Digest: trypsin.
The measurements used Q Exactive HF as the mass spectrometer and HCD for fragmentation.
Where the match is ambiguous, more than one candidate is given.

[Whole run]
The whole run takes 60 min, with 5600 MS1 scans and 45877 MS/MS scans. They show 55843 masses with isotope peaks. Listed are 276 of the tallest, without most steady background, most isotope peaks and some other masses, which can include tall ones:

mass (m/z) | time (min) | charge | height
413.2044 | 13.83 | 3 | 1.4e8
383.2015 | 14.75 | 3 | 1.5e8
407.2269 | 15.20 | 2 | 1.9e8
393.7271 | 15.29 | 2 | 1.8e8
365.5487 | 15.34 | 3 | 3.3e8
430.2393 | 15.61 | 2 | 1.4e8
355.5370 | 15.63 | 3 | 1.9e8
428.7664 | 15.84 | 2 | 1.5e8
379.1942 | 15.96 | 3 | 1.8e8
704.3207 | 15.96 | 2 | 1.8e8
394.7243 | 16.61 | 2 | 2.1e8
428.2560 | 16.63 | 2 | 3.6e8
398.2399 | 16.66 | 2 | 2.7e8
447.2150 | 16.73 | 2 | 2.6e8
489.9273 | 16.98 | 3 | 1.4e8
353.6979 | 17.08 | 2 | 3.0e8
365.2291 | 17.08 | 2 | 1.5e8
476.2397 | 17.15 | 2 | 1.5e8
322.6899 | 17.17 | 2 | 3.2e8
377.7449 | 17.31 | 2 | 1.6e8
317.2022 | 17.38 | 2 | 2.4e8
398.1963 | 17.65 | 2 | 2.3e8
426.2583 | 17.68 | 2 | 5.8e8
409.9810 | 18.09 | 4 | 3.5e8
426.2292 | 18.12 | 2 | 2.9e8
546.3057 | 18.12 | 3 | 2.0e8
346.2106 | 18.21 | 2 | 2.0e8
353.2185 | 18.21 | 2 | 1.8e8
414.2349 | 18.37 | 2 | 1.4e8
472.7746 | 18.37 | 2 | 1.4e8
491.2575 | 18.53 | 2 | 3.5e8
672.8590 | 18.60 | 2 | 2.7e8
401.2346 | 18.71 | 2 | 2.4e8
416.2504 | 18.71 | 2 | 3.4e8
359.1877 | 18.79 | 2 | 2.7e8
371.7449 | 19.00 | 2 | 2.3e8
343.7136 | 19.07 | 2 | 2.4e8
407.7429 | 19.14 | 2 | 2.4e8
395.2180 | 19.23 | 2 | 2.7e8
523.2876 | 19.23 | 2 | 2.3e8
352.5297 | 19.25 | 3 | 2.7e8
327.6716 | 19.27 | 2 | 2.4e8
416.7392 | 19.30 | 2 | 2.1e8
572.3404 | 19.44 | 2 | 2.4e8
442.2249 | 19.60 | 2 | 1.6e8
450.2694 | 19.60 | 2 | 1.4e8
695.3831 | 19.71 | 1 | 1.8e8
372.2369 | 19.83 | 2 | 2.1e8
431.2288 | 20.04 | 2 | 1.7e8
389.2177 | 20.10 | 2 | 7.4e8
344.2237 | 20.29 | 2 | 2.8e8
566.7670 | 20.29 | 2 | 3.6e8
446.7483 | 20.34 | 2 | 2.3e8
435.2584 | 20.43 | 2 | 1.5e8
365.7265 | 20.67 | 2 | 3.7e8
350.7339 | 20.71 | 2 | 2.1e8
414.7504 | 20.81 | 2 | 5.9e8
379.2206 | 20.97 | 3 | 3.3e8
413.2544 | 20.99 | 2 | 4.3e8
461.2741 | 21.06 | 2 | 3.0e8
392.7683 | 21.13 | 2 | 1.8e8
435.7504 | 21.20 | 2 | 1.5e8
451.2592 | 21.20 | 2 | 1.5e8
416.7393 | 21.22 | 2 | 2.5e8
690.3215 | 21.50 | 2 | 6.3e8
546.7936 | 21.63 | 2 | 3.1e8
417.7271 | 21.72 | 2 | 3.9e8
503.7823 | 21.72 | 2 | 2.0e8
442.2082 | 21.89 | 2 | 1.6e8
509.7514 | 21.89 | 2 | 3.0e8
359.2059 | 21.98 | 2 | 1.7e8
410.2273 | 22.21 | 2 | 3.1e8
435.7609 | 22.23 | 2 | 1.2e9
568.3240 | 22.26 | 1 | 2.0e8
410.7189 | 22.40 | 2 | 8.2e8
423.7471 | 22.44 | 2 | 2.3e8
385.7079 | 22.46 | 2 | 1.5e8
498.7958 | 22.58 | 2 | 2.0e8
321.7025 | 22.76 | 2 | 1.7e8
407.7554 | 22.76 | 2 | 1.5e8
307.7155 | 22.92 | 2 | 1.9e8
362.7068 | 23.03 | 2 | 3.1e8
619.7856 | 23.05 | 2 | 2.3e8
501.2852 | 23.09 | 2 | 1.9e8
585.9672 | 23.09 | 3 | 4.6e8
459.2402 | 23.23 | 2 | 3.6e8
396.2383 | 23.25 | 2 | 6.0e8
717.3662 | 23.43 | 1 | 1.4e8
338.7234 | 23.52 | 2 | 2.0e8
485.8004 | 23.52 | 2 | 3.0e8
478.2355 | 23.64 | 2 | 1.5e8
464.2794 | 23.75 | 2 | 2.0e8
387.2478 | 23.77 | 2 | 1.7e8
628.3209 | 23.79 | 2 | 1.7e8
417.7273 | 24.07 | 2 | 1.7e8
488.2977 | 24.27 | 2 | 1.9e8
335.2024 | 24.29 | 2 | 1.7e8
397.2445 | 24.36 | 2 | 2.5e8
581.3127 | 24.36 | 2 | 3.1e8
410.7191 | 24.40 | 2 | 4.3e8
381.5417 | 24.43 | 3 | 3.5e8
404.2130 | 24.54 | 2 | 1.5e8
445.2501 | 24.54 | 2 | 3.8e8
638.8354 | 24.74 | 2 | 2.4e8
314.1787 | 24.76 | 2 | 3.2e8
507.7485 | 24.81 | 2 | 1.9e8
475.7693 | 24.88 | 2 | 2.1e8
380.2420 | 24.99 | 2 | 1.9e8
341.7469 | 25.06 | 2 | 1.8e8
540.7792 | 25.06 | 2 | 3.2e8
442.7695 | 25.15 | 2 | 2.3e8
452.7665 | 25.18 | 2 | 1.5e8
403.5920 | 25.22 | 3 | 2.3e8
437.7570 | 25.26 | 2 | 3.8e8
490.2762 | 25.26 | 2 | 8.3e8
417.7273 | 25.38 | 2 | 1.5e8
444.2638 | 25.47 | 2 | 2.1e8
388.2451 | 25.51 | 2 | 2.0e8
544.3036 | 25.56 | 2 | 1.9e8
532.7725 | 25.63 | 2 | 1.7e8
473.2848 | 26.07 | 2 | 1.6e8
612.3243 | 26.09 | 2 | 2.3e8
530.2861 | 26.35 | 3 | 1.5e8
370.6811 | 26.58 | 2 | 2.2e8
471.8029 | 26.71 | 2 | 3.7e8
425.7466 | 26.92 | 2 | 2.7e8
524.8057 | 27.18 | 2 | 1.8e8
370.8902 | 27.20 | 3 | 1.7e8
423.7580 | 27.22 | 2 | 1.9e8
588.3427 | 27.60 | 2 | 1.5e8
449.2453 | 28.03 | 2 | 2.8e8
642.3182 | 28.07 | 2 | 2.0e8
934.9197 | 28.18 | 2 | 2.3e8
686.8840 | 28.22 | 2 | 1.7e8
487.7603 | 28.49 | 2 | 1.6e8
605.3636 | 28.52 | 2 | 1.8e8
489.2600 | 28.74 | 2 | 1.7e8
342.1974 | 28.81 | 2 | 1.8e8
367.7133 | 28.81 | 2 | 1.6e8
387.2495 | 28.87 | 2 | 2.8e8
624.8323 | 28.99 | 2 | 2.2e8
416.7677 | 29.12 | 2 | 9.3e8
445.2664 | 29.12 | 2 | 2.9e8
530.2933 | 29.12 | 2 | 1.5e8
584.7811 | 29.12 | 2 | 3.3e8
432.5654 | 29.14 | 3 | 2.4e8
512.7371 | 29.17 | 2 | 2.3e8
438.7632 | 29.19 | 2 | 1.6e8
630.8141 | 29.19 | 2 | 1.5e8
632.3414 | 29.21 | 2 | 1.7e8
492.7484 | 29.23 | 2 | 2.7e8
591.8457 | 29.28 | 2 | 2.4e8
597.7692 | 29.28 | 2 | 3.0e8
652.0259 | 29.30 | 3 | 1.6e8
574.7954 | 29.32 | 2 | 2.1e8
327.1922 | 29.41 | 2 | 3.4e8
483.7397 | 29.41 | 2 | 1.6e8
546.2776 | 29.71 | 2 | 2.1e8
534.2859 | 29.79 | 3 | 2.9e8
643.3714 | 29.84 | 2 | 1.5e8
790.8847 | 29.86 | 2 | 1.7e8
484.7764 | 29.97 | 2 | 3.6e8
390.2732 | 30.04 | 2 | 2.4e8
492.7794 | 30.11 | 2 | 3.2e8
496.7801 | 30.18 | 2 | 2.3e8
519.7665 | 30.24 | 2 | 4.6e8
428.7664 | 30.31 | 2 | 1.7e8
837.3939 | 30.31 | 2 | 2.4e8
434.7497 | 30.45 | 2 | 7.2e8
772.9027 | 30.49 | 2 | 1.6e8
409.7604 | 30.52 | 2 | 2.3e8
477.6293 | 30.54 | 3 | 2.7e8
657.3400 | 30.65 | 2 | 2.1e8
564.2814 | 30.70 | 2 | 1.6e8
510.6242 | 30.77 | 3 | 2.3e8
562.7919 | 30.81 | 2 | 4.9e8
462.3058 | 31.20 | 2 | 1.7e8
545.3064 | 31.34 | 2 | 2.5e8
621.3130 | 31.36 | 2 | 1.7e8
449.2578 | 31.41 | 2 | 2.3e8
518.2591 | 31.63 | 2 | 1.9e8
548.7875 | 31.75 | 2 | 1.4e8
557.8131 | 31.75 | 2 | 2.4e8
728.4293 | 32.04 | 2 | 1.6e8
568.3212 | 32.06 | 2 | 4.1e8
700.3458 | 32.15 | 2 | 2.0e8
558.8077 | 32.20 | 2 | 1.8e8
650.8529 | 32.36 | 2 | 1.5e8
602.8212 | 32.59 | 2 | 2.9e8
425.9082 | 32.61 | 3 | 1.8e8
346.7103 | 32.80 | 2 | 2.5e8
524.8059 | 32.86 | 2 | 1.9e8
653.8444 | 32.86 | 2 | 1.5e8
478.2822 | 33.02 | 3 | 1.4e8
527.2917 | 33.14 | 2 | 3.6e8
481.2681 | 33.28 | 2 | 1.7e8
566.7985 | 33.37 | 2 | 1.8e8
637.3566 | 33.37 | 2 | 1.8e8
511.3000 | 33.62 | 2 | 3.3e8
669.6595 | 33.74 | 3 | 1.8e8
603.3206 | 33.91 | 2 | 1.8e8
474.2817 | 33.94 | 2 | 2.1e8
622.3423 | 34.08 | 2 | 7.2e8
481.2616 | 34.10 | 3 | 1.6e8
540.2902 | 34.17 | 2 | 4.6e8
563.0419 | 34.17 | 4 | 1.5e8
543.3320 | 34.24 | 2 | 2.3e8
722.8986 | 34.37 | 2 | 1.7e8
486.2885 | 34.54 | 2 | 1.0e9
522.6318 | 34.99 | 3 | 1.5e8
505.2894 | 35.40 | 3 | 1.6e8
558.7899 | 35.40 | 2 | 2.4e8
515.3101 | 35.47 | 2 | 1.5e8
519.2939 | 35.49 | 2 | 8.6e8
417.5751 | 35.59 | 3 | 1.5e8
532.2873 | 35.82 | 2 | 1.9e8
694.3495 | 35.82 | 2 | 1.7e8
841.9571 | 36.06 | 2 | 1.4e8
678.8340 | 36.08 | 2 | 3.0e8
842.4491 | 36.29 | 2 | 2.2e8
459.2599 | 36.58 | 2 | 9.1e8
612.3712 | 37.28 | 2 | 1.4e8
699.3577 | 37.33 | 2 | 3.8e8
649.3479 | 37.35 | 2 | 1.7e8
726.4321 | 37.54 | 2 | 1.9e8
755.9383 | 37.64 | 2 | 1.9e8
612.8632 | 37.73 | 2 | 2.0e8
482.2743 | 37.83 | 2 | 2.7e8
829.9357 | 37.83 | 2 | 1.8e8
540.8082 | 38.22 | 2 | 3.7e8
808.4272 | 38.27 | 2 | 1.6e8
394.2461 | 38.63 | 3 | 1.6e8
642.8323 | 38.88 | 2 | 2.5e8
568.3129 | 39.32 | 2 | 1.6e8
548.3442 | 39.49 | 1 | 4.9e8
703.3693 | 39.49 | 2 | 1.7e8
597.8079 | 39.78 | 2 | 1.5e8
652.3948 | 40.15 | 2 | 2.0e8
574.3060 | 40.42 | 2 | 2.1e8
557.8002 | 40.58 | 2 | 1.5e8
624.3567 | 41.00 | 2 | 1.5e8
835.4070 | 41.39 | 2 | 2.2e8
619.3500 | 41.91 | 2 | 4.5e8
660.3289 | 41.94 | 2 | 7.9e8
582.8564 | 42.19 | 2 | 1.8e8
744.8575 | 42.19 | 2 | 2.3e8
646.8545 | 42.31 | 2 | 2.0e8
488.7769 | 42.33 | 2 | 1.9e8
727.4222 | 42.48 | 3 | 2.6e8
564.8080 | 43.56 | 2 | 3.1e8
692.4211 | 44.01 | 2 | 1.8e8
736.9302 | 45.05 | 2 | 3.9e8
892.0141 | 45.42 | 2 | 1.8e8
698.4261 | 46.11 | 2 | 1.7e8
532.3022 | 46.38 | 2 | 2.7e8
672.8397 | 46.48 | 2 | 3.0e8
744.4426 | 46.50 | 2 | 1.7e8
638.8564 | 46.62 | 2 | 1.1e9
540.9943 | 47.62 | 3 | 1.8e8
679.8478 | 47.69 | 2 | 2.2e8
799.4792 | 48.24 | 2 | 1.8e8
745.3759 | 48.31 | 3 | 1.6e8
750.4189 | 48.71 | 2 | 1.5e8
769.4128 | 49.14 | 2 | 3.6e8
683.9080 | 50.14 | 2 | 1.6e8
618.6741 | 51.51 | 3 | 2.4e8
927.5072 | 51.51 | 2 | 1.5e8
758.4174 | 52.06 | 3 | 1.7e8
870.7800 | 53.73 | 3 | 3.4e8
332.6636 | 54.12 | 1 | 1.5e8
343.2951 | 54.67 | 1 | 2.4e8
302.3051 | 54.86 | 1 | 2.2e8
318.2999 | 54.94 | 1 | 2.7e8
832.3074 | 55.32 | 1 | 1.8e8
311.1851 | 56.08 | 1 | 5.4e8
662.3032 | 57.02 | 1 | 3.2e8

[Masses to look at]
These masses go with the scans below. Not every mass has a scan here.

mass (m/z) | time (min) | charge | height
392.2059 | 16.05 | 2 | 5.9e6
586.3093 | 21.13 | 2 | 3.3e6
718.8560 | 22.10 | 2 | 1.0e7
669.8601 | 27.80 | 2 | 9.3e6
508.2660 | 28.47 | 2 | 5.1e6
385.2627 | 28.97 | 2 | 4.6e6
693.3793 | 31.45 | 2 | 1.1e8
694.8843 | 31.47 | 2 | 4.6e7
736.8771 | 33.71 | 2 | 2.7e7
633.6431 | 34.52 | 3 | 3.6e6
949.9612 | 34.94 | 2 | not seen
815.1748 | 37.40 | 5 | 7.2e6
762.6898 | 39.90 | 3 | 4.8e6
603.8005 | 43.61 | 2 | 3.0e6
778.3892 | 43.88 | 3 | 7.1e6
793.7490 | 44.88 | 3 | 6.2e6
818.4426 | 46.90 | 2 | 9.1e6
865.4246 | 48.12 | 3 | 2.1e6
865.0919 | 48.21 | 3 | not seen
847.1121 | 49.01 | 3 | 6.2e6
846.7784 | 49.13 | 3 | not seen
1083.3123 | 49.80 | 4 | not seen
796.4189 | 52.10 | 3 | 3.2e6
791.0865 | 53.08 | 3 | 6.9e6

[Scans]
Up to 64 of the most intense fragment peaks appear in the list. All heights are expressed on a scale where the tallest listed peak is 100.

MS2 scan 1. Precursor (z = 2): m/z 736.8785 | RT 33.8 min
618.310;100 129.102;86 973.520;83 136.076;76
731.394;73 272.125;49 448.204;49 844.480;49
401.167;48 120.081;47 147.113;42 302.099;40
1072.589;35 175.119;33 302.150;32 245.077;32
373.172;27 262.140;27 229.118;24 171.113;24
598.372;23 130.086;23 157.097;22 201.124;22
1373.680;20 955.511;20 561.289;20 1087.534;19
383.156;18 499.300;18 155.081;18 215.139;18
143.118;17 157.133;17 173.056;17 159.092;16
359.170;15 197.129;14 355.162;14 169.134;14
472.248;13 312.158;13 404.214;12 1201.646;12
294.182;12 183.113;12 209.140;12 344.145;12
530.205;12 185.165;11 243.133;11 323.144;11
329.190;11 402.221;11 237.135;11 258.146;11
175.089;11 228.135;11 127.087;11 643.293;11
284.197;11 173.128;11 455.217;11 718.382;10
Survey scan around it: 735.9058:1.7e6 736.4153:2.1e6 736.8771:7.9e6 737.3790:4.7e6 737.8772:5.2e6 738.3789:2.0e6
Fragment ions: 147.113 [y1 +K], 262.140 [y2 +D], 448.204 [y4 +GE], 561.289 [y5 +L], 618.310 [y6 +G], 731.394 [y7 +L], 844.480 [y8 +I], 973.520 [y9 +E], 1072.589 [y10 +V], 1373.680 [y13 +GDE], 157.097 [b2 +VG], 272.125 [b3 +D], 401.167 [b4 +E], 130.086 [y1-NH3], 373.172 [y3-H2O], 955.511 [y9-H2O], 383.156 [b4-H2O], 129.102 [a2], 143.118 [int. LG-CO], 171.113 [int. LG], 173.056 [int. GD], 201.124 [int. EV-CO], 215.139 [int. EI-CO], 228.135 [int. GLG], 229.118 [int. EV], 243.133 [int. EI], 245.077 [int. DE], 284.197 [int. ILG], 302.099 [int. GDE], 344.145 [int. DEV]
ID: VGDEVEILGLGEDK
Assignment confidence: firm
Other contenders: n/a

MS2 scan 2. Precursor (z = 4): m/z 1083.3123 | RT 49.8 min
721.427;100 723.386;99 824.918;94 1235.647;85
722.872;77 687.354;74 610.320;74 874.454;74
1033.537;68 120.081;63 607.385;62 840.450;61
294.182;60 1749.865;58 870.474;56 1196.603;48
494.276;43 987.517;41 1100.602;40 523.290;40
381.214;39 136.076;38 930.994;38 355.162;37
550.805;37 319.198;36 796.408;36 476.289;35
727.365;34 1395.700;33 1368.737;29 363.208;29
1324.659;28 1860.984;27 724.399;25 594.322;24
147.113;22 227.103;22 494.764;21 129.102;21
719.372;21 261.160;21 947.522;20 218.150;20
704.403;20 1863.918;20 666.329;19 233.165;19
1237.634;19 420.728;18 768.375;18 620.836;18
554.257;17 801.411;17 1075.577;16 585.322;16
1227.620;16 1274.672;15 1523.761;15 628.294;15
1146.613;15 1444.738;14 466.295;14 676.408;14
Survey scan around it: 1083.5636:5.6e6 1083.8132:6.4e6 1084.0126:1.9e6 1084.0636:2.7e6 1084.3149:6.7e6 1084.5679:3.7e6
Fragment ions: 147.113 [y1 +K], 218.150 [y2 +A], 319.198 [y3 +T], 523.290 [y5 +GF], 610.320 [y6 +S], 870.474 [y8 +FL], 1033.537 [y9 +Y], 1196.603 [y10 +Y], 1324.659 [y11 +Q], 1395.700 [y12 +A], 1523.761 [y13 +Q], 1749.865 [y15 +PE], 1235.647 [y22^2+], 628.294 [b6], 727.365 [b7 +V], 840.450 [b8 +I], 420.728 [b8^2+], 987.517 [b9 +F], 1100.602 [b10 +L], 550.805 [b10^2+], 594.322 [b11^2+ +S], 687.354 [b13^2+ +AD], 1444.738 [b14 +A], 722.872 [b14^2+], 796.408 [b15^2+ +F], 824.918 [b16^2+ +G], 874.454 [b17^2+ +V], 1860.984 [b18 +L], 930.994 [b18^2+], 129.102 [y1-H2O], 585.322 [b11-H2O^2+], 620.836 [b12-H2O^2+], 227.103 [int. PE], 233.165 [int. IF-CO], 261.160 [int. IF], 294.182 [int. PPV], 355.162 [int. PEQ], 381.214 [int. PPVS], 554.257 [int. PEQAQ], 607.385 [int. PPVSIL], 120.081 [immonium F], 136.076 [immonium Y]
ID: GPHAHQVIFLSADAFGVLPPVSILNPEQAQYYFLSGFTAK
Assignment confidence: firm
Other contenders: n/a

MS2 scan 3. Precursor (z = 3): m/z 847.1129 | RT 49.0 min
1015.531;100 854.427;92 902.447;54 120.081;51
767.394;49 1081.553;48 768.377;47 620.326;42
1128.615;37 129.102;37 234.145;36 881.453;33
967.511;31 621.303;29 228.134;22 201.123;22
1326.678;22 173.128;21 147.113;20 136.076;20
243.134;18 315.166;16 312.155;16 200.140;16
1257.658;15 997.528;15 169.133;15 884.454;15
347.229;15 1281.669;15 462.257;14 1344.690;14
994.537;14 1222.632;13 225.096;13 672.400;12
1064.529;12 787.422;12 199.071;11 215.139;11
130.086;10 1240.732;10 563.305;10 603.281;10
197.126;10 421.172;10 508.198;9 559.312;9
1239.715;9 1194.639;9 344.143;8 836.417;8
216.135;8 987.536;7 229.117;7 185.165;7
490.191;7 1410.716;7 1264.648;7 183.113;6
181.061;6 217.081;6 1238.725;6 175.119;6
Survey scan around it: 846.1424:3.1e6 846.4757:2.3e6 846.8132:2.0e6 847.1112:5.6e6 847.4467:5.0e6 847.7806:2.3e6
Fragment ions: 147.113 [y1 +K], 234.145 [y2 +S], 347.229 [y3 +I], 462.257 [y4 +D], 563.305 [y5 +T], 620.326 [y6 +G], 767.394 [y7 +F], 854.427 [y8 +S], 967.511 [y9 +L], 1081.553 [y10 +N], 1194.639 [y11 +L], 1281.669 [y12 +S], 1410.716 [y13 +E], 216.135 [b2 +KS], 559.312 [b5 +LTE], 672.400 [b6 +L], 787.422 [b7 +D], 902.447 [b8 +D], 1015.531 [b9 +L], 1128.615 [b10 +L], 1257.658 [b11 +E], 1344.690 [b12 +S], 129.102 [y1-H2O], 130.086 [y1-NH3], 836.417 [y8-H2O], 1064.529 [y10-NH3], 1264.648 [y12-NH3], 997.528 [b9-H2O], 1326.678 [b12-H2O], 987.536 [a9], 173.128 [int. SL-CO], 183.113 [int. SL-H2O], 199.071 [int. ES-H2O], 200.140 [int. LN-CO], 201.123 [int. SL], 215.139 [int. LT], 217.081 [int. ES], 228.134 [int. LN], 229.117 [int. LD], 243.134 [int. EL], 315.166 [int. SLN], 421.172 [int. FGTD], 120.081 [immonium F]
ID: KSLTELDDLLESLNLSFGTDISK selected as M+1
Assignment confidence: firm
Other contenders: n/a

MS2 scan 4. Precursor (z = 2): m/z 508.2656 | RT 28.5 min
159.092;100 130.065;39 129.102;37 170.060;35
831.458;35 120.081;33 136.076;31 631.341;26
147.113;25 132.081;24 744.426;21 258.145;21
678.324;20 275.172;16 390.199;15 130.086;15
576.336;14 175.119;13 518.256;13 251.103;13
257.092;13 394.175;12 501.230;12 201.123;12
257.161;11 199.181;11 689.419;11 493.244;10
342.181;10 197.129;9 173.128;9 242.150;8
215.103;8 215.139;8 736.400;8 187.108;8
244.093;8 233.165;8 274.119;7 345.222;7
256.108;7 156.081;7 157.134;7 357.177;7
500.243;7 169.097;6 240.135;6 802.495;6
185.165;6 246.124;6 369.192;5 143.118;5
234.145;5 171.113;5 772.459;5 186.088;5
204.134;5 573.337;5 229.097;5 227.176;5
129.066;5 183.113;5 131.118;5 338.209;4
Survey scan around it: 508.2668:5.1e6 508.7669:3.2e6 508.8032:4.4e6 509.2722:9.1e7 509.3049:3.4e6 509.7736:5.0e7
Fragment ions: 147.113 [y1 +K], 234.145 [y2 +S], 394.175 [y3 +C(cam)], 493.244 [y4 +V], 678.324 [y6 +GQ], 338.209 [b3 +(pyro)-QLL], 129.102 [y1-H2O], 130.086 [y1-NH3], 197.129 [a2]
ID: (pyro)-QLLGQVC(cam)SK
Assignment confidence: good
Other contenders: n/a

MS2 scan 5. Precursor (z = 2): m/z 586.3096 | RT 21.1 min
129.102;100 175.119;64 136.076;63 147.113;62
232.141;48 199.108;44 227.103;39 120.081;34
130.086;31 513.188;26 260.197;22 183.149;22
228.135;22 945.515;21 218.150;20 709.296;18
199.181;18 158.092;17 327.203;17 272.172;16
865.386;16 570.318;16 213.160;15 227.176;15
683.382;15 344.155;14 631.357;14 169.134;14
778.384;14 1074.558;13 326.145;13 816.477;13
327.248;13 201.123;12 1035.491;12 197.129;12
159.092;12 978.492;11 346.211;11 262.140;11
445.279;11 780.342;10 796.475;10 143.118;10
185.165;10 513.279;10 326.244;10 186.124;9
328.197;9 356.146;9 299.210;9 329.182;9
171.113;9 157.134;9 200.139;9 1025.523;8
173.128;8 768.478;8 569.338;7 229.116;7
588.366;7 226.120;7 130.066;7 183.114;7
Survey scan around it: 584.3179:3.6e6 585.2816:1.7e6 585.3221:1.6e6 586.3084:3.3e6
Fragment ions: 147.113 [y1 +K], 218.150 [y2 +A], 346.211 [y3 +Q], 445.279 [y4 +V], 631.357 [y5 +W], 816.477 [y7 +GK], 945.515 [y8 +E], 1074.558 [y9 +E], 227.103 [b2 +PE], 356.146 [b3 +E], 129.102 [y1-H2O], 130.086 [y1-NH3], 200.139 [y2-H2O], 201.123 [y2-NH3], 328.197 [y3-H2O], 329.182 [y3-NH3], 199.108 [a2], 159.092 [immonium W]
ID: PEEGKWVQAK
Assignment confidence: firm
Other contenders: n/a

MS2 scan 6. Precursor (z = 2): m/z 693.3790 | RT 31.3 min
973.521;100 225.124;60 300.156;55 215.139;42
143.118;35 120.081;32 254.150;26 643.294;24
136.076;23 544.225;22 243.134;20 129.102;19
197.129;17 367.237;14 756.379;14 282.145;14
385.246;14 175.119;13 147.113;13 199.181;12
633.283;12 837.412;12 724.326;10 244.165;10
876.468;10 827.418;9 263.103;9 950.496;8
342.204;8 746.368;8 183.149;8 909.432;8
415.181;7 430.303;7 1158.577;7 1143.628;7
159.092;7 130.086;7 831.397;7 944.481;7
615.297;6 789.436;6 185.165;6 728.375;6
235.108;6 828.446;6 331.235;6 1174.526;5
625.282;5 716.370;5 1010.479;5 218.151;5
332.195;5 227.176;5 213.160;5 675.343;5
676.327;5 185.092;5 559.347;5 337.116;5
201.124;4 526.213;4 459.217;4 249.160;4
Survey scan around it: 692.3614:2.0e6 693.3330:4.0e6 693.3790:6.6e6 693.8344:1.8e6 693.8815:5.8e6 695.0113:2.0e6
Fragment ions: 147.113 [y1 +K], 218.151 [y2 +A], 331.235 [y3 +L], 430.303 [y4 +V], 559.347 [y5 +E], 789.436 [y7 +TE], 876.468 [y8 +S], 973.521 [y9 +P], 1143.628 [y11 +GI], 243.134 [b2 +EL], 300.156 [b3 +G], 827.418 [b8], 129.102 [y1-H2O], 130.086 [y1-NH3], 201.124 [y2-NH3], 225.124 [b2-H2O], 282.145 [b3-H2O], 215.139 [a2], 185.092 [int. PS], 185.165 [int. VL-CO], 213.160 [int. VL], 342.204 [int. EVL], 415.181 [int. PSTE], 544.225 [int. PSTEE], 643.294 [int. PSTEEV]
ID: ELGIPSTEEVLAK
Assignment confidence: firm
Other contenders: n/a

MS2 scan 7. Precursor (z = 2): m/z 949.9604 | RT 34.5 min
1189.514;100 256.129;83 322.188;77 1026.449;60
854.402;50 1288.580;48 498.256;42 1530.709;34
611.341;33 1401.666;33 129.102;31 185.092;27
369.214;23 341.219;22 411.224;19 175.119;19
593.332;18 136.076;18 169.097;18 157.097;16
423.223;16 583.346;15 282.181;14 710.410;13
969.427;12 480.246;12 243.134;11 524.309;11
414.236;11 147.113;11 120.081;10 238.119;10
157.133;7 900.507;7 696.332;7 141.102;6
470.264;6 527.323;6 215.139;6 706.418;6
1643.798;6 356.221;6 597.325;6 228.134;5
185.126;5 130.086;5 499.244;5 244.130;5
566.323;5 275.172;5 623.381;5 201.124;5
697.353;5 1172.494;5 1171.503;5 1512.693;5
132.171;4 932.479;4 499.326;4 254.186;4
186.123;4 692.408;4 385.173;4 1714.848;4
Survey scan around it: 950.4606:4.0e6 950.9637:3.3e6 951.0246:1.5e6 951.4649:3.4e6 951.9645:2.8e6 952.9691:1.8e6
Fragment ions: 175.119 [y1 +R], 322.188 [y2 +F], 696.332 [y6], 854.402 [y8 +GT], 969.427 [y9 +D], 1026.449 [y10 +G], 1189.514 [y11 +Y], 1288.580 [y12 +V], 1401.666 [y13 +L], 1530.709 [y14 +E], 1643.798 [y15 +I], 185.092 [b2 +SP], 256.129 [b3 +A], 369.214 [b4 +I], 498.256 [b5 +E], 611.341 [b6 +L], 710.410 [b7 +V], 1171.503 [y11-H2O], 1172.494 [y11-NH3], 1512.693 [y14-H2O], 238.119 [b3-H2O], 480.246 [b5-H2O], 593.332 [b6-H2O], 157.097 [a2], 228.134 [a3], 341.219 [a4], 470.264 [a5], 583.346 [a6], 141.102 [int. PA-CO], 169.097 [int. PA], 215.139 [int. IE-CO], 243.134 [int. IE], 282.181 [int. PAI], 356.221 [int. IEL], 411.224 [int. PAIE], 524.309 [int. PAIEL], 623.381 [int. PAIELV], 120.081 [immonium F], 136.076 [immonium Y]
ID: SPAIELVYGDGTSATDFR
Assignment confidence: firm
Other contenders: n/a

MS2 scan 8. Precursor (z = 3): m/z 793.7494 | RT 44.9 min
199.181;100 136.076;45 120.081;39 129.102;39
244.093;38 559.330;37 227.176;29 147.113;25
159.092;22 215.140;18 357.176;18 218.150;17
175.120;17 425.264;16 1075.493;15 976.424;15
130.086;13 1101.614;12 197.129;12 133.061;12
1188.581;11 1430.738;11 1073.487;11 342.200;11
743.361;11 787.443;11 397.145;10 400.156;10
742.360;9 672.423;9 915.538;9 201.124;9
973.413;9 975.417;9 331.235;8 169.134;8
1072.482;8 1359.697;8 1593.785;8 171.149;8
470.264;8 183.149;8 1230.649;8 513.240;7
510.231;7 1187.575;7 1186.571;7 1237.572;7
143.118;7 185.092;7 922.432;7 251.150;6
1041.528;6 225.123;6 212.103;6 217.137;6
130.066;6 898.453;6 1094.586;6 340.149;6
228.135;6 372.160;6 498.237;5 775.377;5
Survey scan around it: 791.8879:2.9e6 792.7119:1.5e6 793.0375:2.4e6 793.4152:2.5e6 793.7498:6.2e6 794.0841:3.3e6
Fragment ions: 147.113 [y1 +K], 218.150 [y2 +A], 331.235 [y3 +L], 559.330 [y5 +PM], 672.423 [y6 +I], 787.443 [y7 +D], 915.538 [y8 +K], 1101.614 [y9 +W], 1230.649 [y10 +E], 1359.697 [y11 +E], 1430.738 [y12 +A], 1593.785 [y13 +Y], 898.453 [y15^2+ +TT], 227.176 [b2 +LI], 342.200 [b3 +D], 470.264 [b4 +Q], 129.102 [y1-H2O], 130.086 [y1-NH3], 201.124 [y2-NH3], 199.181 [a2], 197.129 [int. LT-H2O], 215.140 [int. LT], 244.093 [int. DQ], 357.176 [int. IDQ], 136.076 [immonium Y], 159.092 [immonium W]
ID: LIDQLTTYAEEWKDIPMLAK selected as M+1
Assignment confidence: firm
Other contenders: n/a

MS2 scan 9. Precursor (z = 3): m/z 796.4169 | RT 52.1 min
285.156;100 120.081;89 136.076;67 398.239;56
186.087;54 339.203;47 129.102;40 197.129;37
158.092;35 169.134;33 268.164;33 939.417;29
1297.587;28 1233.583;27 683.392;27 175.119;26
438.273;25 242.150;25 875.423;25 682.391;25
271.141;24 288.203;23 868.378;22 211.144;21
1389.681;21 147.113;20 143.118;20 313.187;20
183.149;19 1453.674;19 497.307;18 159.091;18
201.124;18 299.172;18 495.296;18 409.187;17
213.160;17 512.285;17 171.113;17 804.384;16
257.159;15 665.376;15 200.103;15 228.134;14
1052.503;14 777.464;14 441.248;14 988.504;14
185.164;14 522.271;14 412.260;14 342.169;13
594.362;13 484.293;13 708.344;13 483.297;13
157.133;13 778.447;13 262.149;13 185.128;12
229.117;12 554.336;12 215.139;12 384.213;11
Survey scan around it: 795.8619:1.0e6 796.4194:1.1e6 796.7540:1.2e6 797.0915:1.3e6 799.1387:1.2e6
Fragment ions: 175.119 [y1 +R], 262.149 [y2 +S], 409.187 [y3 +M(ox)], 522.271 [y4 +L], 708.344 [y5 +W], 868.378 [y6 +C(cam)], 939.417 [y7 +A], 1052.503 [y8 +L], 1297.587 [y11 +GGM], 1453.674 [y13 +GV], 186.087 [b2 +NA], 285.156 [b3 +V], 398.239 [b4 +L], 497.307 [b5 +V], 594.362 [b6 +P], 804.384 [y6-CH4SO], 875.423 [y7-CH4SO], 988.504 [y8-CH4SO], 1233.583 [y11-CH4SO], 1389.681 [y13-CH4SO], 158.092 [a2], 257.159 [a3], 228.134 [int. AVG], 242.150 [int. VAA], 268.164 [int. PVA], 271.141 [int. GVGG], 299.172 [int. AAVG], 313.187 [int. VGVG], 339.203 [int. PVAA], 438.273 [int. PVAAV], 495.296 [int. PVAAVG], 159.091 [immonium W]
ID: NAVLVPVAAVGVGGMLAC(cam)WLM(ox)SR
Assignment confidence: firm
Other contenders: n/a

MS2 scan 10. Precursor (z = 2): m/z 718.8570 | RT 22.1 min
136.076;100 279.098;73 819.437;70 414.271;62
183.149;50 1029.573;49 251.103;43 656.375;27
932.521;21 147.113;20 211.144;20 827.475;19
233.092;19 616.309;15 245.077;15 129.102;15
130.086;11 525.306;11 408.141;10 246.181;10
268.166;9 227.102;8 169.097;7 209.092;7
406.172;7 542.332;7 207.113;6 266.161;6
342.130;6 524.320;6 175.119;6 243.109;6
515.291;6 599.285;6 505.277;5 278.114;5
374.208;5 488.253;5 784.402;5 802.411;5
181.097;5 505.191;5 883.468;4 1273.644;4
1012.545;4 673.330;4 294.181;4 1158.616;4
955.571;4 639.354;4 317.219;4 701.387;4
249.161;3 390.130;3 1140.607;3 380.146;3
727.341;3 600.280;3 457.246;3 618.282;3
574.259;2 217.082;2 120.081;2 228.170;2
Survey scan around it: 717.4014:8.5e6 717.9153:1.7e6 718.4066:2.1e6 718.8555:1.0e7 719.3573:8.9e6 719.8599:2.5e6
Fragment ions: 147.113 [y1 +K], 246.181 [y2 +V], 317.219 [y3 +A], 414.271 [y4 +P], 542.332 [y5 +Q], 656.375 [y6 +N], 819.437 [y7 +Y], 932.521 [y8 +I], 1029.573 [y9 +P], 515.291 [y9^2+], 1158.616 [y10 +E], 1273.644 [y11 +D], 279.098 [b2 +YD], 408.141 [b3 +E], 505.191 [b4 +P], 618.282 [b5 +I], 129.102 [y1-H2O], 130.086 [y1-NH3], 228.170 [y2-H2O], 525.306 [y5-NH3], 802.411 [y7-NH3], 1012.545 [y9-NH3], 1140.607 [y10-H2O], 390.130 [b3-H2O], 251.103 [a2], 380.146 [a3], 169.097 [int. PA], 183.149 [int. PI-CO], 209.092 [int. EP-H2O], 211.144 [int. PI], 217.082 [int. DE-CO], 227.102 [int. EP], 243.109 [int. NQ], 245.077 [int. DE], 268.166 [int. PAV], 278.114 [int. YN], 342.130 [int. DEP], 374.208 [int. PIY], 406.172 [int. YNQ], 488.253 [int. PIYN], 616.309 [int. PIYNQ], 136.076 [immonium Y]
ID: YDEPIYNQPAVK
Assignment confidence: firm
Other contenders: n/a

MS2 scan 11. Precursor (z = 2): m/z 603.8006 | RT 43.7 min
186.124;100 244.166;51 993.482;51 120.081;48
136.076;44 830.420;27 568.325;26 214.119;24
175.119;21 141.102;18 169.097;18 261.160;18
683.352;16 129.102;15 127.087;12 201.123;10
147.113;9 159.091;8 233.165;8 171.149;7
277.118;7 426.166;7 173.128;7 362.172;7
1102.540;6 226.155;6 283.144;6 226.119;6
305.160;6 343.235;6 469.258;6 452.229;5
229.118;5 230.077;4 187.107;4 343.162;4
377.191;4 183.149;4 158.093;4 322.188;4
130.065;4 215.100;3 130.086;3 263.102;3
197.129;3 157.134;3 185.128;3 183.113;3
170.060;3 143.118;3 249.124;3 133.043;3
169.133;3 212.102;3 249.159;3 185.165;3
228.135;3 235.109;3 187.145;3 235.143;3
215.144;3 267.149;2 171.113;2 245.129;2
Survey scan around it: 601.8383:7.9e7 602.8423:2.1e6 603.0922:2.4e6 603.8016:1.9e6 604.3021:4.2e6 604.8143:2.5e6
Fragment ions: 175.119 [y1 +R], 322.188 [y2 +F], 469.258 [y3 +F], 568.325 [y4 +V], 683.352 [y5 +D], 830.420 [y6 +F], 993.482 [y7 +Y], 214.119 [b2 +NV], 158.093 [y1-NH3], 305.160 [y2-NH3], 452.229 [y3-NH3], 186.124 [a2], 235.109 [int. FD-CO], 263.102 [int. FD], 362.172 [int. FDV], 426.166 [int. YFD], 120.081 [immonium F], 136.076 [immonium Y]
ID: NVYFDVFFR
Assignment confidence: firm
Other contenders: n/a

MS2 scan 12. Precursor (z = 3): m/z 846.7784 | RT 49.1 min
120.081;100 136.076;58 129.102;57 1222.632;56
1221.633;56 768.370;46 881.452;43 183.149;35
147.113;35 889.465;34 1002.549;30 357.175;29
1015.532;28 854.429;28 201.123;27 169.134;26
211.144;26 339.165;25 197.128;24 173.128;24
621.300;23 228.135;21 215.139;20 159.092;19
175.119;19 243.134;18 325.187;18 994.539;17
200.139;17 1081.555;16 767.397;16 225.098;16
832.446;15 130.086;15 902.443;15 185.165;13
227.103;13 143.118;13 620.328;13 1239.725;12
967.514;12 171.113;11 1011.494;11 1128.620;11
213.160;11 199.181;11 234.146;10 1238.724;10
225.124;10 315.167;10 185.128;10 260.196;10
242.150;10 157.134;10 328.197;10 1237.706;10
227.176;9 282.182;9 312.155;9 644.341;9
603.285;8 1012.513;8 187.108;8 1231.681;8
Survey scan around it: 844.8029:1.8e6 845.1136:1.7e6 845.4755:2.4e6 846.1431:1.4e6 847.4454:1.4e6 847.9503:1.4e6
Fragment ions: 147.113 [y1 +K], 234.146 [y2 +S], 620.328 [y6], 767.397 [y7 +F], 854.429 [y8 +S], 967.514 [y9 +L], 1081.555 [y10 +N], 902.443 [b8], 1015.532 [b9 +L], 1128.620 [b10 +L], 129.102 [y1-H2O], 130.086 [y1-NH3], 315.167 [int. SLN], 120.081 [immonium F]
ID: KSLTELDDLLESLNLSFGTDISK
Assignment confidence: good
Other contenders: n/a

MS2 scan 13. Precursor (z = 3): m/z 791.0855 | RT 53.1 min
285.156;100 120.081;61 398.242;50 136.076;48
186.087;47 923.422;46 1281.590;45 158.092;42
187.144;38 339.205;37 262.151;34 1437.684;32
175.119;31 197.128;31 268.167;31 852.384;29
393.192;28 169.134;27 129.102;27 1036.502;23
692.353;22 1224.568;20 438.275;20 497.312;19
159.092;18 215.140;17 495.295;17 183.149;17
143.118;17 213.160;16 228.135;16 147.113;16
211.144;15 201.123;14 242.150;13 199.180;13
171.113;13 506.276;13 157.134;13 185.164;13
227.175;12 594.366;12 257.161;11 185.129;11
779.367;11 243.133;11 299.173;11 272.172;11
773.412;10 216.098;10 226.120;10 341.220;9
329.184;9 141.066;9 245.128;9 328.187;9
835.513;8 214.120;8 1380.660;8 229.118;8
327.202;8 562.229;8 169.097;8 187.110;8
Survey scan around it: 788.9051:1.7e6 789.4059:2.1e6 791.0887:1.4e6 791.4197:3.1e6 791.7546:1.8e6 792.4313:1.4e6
Against scan 9, the neutral mass is about 15.99 Da lighter. Shared peaks include that scan's b2, b3, b4, b5, b6, y1 and y2. Moved by the same mass: that scan's y3 to 393.192, y4 to 506.276, y5 to 692.353, y6 to 852.384, y7 to 923.422.
Fragment ions: 175.119 [y1 +R], 262.151 [y2 +S], 393.192 [y3 +M], 506.276 [y4 +L], 692.353 [y5 +W], 852.384 [y6 +C(cam)], 923.422 [y7 +A], 1036.502 [y8 +L], 1224.568 [y10 +GM], 1281.590 [y11 +G], 1380.660 [y12 +V], 1437.684 [y13 +G], 186.087 [b2 +NA], 285.156 [b3 +V], 398.242 [b4 +L], 497.312 [b5 +V], 594.366 [b6 +P], 158.092 [a2], 257.161 [a3], 143.118 [int. AV-CO], 157.134 [int. LA-CO], 169.134 [int. VP-CO], 171.113 [int. AV], 185.129 [int. LA], 185.164 [int. VL-CO], 197.128 [int. VP], 213.160 [int. VL], 214.120 [int. GVG], 228.135 [int. AVG], 242.150 [int. VAA], 268.167 [int. PVA], 299.173 [int. AAVG], 327.202 [int. AVGV], 339.205 [int. PVAA], 341.220 [int. VAAV], 495.295 [int. PVAAVG], 159.092 [immonium W]
ID: NAVLVPVAAVGVGGMLAC(cam)WLMSR
Assignment confidence: firm
Other contenders: n/a

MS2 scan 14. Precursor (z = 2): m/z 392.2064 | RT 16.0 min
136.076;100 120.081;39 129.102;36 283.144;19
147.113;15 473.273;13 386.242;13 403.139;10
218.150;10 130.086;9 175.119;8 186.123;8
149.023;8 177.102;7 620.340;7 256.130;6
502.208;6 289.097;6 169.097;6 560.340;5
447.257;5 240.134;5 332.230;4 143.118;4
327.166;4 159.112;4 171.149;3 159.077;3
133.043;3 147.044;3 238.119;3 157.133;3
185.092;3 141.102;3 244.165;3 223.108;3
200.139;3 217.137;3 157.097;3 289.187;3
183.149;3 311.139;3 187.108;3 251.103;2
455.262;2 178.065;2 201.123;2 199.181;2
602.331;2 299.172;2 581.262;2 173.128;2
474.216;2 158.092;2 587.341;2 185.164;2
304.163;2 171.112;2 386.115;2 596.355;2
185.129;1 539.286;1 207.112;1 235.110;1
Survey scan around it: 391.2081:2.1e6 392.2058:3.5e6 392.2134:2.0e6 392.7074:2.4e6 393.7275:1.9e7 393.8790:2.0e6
Fragment ions: 147.113 [y1 +K], 218.150 [y2 +A], 289.187 [y3 +A], 386.242 [y4 +P], 473.273 [y5 +S], 620.340 [y6 +F], 311.139 [b2 +YF], 129.102 [y1-H2O], 130.086 [y1-NH3], 200.139 [y2-H2O], 201.123 [y2-NH3], 455.262 [y5-H2O], 602.331 [y6-H2O], 283.144 [a2], 141.102 [int. PA-CO], 157.097 [int. SP-CO], 169.097 [int. PA], 185.092 [int. SP], 207.112 [int. FS-CO], 235.110 [int. FS], 238.119 [int. SPA-H2O], 240.134 [int. PAA], 256.130 [int. SPA], 327.166 [int. SPAA], 120.081 [immonium F], 136.076 [immonium Y]
ID: YFSPAAK
Assignment confidence: firm
Other contenders: n/a

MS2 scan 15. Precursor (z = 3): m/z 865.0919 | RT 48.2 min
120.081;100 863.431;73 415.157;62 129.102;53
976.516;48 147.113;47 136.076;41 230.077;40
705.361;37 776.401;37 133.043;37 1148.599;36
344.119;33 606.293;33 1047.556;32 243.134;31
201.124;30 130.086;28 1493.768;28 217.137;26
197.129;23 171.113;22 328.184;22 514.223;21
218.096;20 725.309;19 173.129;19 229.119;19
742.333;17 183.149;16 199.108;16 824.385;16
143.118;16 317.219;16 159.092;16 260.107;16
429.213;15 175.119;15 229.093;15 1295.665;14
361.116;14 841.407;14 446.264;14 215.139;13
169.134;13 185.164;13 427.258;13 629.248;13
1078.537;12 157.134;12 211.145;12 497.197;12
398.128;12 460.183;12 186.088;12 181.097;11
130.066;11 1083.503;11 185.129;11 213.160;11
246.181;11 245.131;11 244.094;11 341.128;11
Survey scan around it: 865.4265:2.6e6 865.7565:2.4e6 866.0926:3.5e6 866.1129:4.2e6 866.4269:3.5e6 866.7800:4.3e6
Fragment ions: 147.113 [y1 +K], 246.181 [y2 +V], 317.219 [y3 +A], 446.264 [y4 +E], 606.293 [y5 +C(cam)], 705.361 [y6 +V], 776.401 [y7 +A], 863.431 [y8 +S], 976.516 [y9 +L], 1047.556 [y10 +A], 1148.599 [y11 +T], 1295.665 [y12 +F], 1493.768 [y14 +PT], 230.077 [b2 +DN], 344.119 [b3 +N], 415.157 [b4 +A], 514.223 [b5 +V], 629.248 [b6 +D], 742.333 [b7 +I], 841.407 [b8 +V], 129.102 [y1-H2O], 130.086 [y1-NH3], 398.128 [b4-NH3], 497.197 [b5-NH3], 725.309 [b7-NH3], 824.385 [b8-NH3], 143.118 [int. AV-CO], 157.134 [int. AL-CO], 171.113 [int. AV], 173.129 [int. LS-CO], 181.097 [int. PT-H2O], 185.129 [int. AL], 185.164 [int. IV-CO], 186.088 [int. NA], 199.108 [int. PT], 201.124 [int. LS], 213.160 [int. IV], 229.093 [int. NN], 229.119 [int. DI], 260.107 [int. VC(cam)], 328.184 [int. VDI], 361.116 [int. C(cam)EA], 427.258 [int. VDIV], 120.081 [immonium F], 133.043 [immonium C(cam)]
ID: DNNAVDIVVC(cam)PTFTALSAVC(cam)EAVK
Assignment confidence: firm
Other contenders: n/a

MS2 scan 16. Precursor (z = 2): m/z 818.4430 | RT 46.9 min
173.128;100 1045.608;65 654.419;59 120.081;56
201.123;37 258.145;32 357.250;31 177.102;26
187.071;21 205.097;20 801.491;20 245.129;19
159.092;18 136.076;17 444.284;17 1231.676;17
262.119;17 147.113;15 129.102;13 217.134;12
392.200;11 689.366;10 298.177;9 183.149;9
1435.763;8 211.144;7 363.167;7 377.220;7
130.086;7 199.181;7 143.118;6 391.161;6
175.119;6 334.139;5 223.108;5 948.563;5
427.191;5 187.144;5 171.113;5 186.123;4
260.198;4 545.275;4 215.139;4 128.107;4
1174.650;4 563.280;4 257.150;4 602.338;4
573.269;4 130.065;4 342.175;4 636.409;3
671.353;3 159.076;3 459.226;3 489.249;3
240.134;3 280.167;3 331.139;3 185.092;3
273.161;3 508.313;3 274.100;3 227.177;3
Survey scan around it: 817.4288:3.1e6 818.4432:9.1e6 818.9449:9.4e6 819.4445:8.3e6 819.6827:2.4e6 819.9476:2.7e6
Fragment ions: 147.113 [y1 +K], 260.198 [y2 +L], 357.250 [y3 +P], 444.284 [y4 +S], 654.419 [y6 +PL], 801.491 [y7 +F], 948.563 [y8 +F], 1045.608 [y9 +P], 1174.650 [y10 +E], 1231.676 [y11 +G], 1435.763 [y13 +GF], 201.123 [b2 +SI], 258.145 [b3 +G], 129.102 [y1-H2O], 130.086 [y1-NH3], 636.409 [y6-H2O], 240.134 [b3-H2O], 573.269 [b6-H2O], 173.128 [a2], 143.118 [int. IG-CO], 159.076 [int. GE-CO], 171.113 [int. IG], 177.102 [int. GF-CO], 183.149 [int. PL-CO], 185.092 [int. SP], 187.071 [int. GE], 205.097 [int. GF], 211.144 [int. PL], 217.134 [int. PF-CO], 245.129 [int. PF], 262.119 [int. GFG], 280.167 [int. PLS-H2O], 298.177 [int. PLS], 334.139 [int. FGE], 391.161 [int. GFGE], 392.200 [int. PFF], 489.249 [int. PFFP], 508.313 [int. PLSPL], 602.338 [int. PFFPL], 689.366 [int. PFFPLS], 120.081 [immonium F]
ID: SIGFGEPFFPLSPLK
Assignment confidence: firm
Other contenders: n/a

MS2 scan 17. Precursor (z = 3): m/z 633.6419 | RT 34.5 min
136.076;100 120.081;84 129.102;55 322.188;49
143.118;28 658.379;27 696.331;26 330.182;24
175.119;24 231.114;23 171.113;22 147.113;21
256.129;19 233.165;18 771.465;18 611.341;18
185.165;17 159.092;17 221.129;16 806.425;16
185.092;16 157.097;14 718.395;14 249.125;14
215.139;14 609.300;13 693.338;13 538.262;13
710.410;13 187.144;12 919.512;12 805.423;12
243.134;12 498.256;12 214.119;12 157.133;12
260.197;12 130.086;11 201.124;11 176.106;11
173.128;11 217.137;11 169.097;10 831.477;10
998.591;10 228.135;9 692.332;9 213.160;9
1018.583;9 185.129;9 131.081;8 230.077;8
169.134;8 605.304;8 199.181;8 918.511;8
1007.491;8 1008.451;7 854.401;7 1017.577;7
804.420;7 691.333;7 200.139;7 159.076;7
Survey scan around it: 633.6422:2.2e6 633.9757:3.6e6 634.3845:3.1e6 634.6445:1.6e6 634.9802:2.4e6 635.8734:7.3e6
Same neutral mass as scan 7, at another charge and at about the same time. Shared peaks include scan 7's b3, b5, b6, b7, y1, y2, y6 and y8.
Fragment ions: 175.119 [y1 +R], 322.188 [y2 +F], 538.262 [y4 +TD], 609.300 [y5 +A], 696.331 [y6 +S], 854.401 [y8 +GT], 185.092 [b2 +SP], 256.129 [b3 +A], 498.256 [b5 +IE], 611.341 [b6 +L], 710.410 [b7 +V], 692.332 [y13-H2O^2+], 157.097 [a2], 228.135 [a3], 131.081 [int. GT-CO], 157.133 [int. AI-CO], 159.076 [int. GT], 169.097 [int. PA], 185.129 [int. AI], 185.165 [int. LV-CO], 213.160 [int. LV], 215.139 [int. IE-CO], 230.077 [int. GDG], 243.134 [int. IE], 120.081 [immonium F], 136.076 [immonium Y]
ID: SPAIELVYGDGTSATDFR
Assignment confidence: firm
Other contenders: n/a

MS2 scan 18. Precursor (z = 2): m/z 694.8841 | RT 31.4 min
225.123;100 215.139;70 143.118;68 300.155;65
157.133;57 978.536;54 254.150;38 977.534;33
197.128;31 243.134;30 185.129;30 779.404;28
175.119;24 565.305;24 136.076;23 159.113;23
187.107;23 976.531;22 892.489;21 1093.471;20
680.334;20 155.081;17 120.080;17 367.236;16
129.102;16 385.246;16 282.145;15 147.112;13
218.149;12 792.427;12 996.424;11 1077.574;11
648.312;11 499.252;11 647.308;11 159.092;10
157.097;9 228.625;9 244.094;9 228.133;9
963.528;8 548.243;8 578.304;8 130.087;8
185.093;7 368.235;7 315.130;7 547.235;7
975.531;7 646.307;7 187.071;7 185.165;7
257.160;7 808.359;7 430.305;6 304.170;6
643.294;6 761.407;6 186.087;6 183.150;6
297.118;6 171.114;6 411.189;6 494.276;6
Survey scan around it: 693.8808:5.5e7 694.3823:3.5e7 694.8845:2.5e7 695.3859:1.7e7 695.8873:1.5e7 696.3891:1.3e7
Fragment ions: 147.112 [y1 +K], 218.149 [y2 +A], 430.305 [y4 +VL], 243.134 [b2 +EL], 300.155 [b3 +G], 129.102 [y1-H2O], 130.087 [y1-NH3], 225.123 [b2-H2O], 282.145 [b3-H2O], 215.139 [a2], 643.294 [int. PSTEEV]
ID: ELGIPSTEEVLAK selected as M+3
Assignment confidence: fair
Other contenders: n/a

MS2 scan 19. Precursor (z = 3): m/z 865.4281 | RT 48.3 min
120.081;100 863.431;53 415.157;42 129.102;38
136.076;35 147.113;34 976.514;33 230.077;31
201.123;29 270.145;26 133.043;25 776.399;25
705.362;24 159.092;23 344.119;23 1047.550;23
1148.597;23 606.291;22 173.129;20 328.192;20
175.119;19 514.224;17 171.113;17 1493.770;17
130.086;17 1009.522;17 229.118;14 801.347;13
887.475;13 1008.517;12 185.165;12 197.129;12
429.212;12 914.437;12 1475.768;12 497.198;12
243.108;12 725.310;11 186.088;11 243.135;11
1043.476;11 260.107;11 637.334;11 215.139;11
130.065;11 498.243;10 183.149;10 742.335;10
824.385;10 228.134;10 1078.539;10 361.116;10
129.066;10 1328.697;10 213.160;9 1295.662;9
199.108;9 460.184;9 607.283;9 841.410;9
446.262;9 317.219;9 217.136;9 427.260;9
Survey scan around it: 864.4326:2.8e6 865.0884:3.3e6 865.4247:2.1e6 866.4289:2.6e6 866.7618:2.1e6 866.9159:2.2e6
Fragment ions: 147.113 [y1 +K], 317.219 [y3 +AV], 446.262 [y4 +E], 606.291 [y5 +C(cam)], 705.362 [y6 +V], 776.399 [y7 +A], 863.431 [y8 +S], 976.514 [y9 +L], 1047.550 [y10 +A], 1148.597 [y11 +T], 1295.662 [y12 +F], 1493.770 [y14 +PT], 230.077 [b2 +DN], 344.119 [b3 +N], 415.157 [b4 +A], 514.224 [b5 +V], 742.335 [b7 +DI], 841.410 [b8 +V], 129.102 [y1-H2O], 130.086 [y1-NH3], 1475.768 [y14-H2O], 497.198 [b5-NH3], 725.310 [b7-NH3], 824.385 [b8-NH3], 171.113 [int. AV], 173.129 [int. LS-CO], 185.165 [int. IV-CO], 186.088 [int. NA], 199.108 [int. PT], 201.123 [int. LS], 213.160 [int. IV], 229.118 [int. DI], 260.107 [int. VC(cam)], 361.116 [int. C(cam)EA], 460.184 [int. AVC(cam)E], 120.081 [immonium F], 133.043 [immonium C(cam)]
ID: DNNAVDIVVC(cam)PTFTALSAVC(cam)EAVK selected as M+1
Assignment confidence: firm
Other contenders: n/a

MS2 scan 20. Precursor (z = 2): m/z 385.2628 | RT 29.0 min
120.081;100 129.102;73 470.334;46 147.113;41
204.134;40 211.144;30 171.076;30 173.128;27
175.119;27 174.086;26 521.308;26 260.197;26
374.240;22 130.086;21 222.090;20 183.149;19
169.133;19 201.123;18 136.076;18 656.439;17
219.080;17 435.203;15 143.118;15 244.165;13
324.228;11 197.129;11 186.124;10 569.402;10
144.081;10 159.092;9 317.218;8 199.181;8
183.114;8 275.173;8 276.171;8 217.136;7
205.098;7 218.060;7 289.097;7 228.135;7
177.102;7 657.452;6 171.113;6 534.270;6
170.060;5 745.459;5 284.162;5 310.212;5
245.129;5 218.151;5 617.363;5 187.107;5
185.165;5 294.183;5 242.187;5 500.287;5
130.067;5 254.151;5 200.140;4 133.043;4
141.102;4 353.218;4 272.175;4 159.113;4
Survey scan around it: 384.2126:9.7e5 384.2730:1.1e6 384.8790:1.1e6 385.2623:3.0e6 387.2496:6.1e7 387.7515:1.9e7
Fragment ions: 147.113 [y1 +K], 260.197 [y2 +I], 470.334 [y4 +PI], 569.402 [y5 +V], 656.439 [y6 +S], 201.123 [b2 +LS], 129.102 [y1-H2O], 130.086 [y1-NH3], 242.187 [y2-H2O], 183.114 [b2-H2O], 173.128 [a2], 284.162 [int. SVP], 310.212 [int. VPI], 324.228 [int. PII]
ID: LSVPIIK
Assignment confidence: good
Other contenders: n/a

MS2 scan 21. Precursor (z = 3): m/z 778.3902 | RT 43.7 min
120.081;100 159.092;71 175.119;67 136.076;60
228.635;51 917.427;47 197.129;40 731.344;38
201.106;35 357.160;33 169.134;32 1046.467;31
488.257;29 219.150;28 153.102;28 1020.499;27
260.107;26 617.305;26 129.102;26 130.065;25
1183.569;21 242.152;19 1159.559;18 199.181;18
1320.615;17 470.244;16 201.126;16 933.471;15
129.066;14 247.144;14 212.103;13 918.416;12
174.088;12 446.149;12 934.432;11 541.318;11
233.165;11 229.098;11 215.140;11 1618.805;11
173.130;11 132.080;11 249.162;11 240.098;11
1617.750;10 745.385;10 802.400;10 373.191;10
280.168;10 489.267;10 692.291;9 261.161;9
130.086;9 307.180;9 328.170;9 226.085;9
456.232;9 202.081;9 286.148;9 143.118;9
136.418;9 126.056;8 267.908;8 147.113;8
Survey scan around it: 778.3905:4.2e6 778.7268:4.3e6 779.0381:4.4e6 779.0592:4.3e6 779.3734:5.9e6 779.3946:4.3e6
Fragment ions: 175.119 [y1 +R], 745.385 [y6], 933.471 [y8 +MG], 1020.499 [y9 +S], 1183.569 [y10 +Y], 1320.615 [y11 +H], 197.129 [b2 +VP], 328.170 [b3 +M], 456.232 [b4 +Q], 169.134 [a2], 357.160 [int. PMQ], 373.191 [int. MQI], 470.244 [int. PMQI], 120.081 [immonium F], 136.076 [immonium Y], 159.092 [immonium W]
ID: VPMQIFPSIHYSMGGIWVDR
Assignment confidence: good
Other contenders: n/a

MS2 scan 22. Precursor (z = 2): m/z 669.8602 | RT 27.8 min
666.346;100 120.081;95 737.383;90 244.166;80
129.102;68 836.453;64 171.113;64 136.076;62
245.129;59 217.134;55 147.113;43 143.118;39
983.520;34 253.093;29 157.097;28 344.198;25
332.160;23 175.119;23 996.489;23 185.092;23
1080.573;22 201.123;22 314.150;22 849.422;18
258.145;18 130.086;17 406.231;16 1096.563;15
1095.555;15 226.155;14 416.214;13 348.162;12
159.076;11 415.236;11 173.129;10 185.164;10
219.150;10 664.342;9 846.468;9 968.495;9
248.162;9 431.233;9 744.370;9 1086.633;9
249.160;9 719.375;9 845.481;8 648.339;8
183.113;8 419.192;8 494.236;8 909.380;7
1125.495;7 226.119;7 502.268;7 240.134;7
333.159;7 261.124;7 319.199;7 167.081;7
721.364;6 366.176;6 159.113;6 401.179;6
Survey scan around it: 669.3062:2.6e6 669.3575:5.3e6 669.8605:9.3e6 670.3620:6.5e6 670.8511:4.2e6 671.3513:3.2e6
Fragment ions: 147.113 [y1 +K], 248.162 [y2 +T], 319.199 [y3 +A], 406.231 [y4 +S], 666.346 [y6 +PY], 737.383 [y7 +A], 836.453 [y8 +V], 983.520 [y9 +F], 1080.573 [y10 +P], 171.113 [b2 +VA], 258.145 [b3 +S], 502.268 [b5 +PF], 129.102 [y1-H2O], 130.086 [y1-NH3], 648.339 [y6-H2O], 719.375 [y7-H2O], 240.134 [b3-H2O], 143.118 [a2], 157.097 [int. SP-CO], 159.076 [int. AS], 167.081 [int. SP-H2O], 185.092 [int. SP], 217.134 [int. PF-CO], 245.129 [int. PF], 261.124 [int. PY], 314.150 [int. SPF-H2O], 332.160 [int. SPF], 344.198 [int. PFV], 415.236 [int. PFVA], 419.192 [int. APYS], 431.233 [int. SPFV], 120.081 [immonium F], 136.076 [immonium Y]
ID: VASPFVAPYSATK selected as M+1
Assignment confidence: firm
Other contenders: n/a

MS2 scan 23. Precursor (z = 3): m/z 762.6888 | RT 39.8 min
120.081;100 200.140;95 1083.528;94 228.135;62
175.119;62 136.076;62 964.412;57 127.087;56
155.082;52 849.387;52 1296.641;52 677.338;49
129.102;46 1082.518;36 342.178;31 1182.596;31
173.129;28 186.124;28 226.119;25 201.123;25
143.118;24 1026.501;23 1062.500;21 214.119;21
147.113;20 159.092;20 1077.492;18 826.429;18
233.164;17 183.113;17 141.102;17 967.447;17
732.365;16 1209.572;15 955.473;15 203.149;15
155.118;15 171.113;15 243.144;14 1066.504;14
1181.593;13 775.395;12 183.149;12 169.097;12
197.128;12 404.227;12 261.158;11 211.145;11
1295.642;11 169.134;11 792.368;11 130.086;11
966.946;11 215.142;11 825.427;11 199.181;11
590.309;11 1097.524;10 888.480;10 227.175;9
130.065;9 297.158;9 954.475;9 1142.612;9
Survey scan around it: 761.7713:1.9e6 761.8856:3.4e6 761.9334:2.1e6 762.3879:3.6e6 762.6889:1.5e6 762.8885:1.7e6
Fragment ions: 175.119 [y1 +R], 404.227 [y3 +TQ], 590.309 [y4 +W], 677.338 [y5 +S], 792.368 [y6 +D], 849.387 [y7 +G], 964.412 [y8 +D], 1077.492 [y9 +L], 966.946 [y15^2+], 1066.504 [y17^2+ +AQ], 155.082 [b2 +GP], 226.119 [b3 +A], 1062.500 [b9], 1209.572 [b10 +F], 127.087 [a2], 297.158 [int. PAQ], 120.081 [immonium F], 159.092 [immonium W], 967.447 [y15^2+ 13C]
ID: GPAQFFREEFLDGDSWTQR
Assignment confidence: firm
Other contenders: n/a

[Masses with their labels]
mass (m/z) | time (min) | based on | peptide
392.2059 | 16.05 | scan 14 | YFSPAAK
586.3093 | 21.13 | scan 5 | PEEGKWVQAK
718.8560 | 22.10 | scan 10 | YDEPIYNQPAVK
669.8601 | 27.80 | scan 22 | VASPFVAPYSATK selected as M+1
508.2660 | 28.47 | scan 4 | (pyro)-QLLGQVC(cam)SK
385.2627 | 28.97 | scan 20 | LSVPIIK
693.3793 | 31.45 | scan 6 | ELGIPSTEEVLAK
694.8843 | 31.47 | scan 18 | ELGIPSTEEVLAK selected as M+3 (uncertain)
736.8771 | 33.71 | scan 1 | VGDEVEILGLGEDK
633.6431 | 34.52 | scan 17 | SPAIELVYGDGTSATDFR
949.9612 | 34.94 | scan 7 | SPAIELVYGDGTSATDFR
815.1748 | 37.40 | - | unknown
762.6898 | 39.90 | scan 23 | GPAQFFREEFLDGDSWTQR
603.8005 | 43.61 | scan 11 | NVYFDVFFR
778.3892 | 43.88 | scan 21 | VPMQIFPSIHYSMGGIWVDR
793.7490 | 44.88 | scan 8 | LIDQLTTYAEEWKDIPMLAK selected as M+1
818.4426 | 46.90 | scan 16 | SIGFGEPFFPLSPLK
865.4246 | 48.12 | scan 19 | DNNAVDIVVC(cam)PTFTALSAVC(cam)EAVK selected as M+1
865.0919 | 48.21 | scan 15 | DNNAVDIVVC(cam)PTFTALSAVC(cam)EAVK
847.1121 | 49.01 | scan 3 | KSLTELDDLLESLNLSFGTDISK selected as M+1
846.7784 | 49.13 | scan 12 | KSLTELDDLLESLNLSFGTDISK
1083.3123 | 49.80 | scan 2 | GPHAHQVIFLSADAFGVLPPVSILNPEQAQYYFLSGFTAK
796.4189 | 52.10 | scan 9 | NAVLVPVAAVGVGGMLAC(cam)WLM(ox)SR
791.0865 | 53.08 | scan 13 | NAVLVPVAAVGVGGMLAC(cam)WLMSR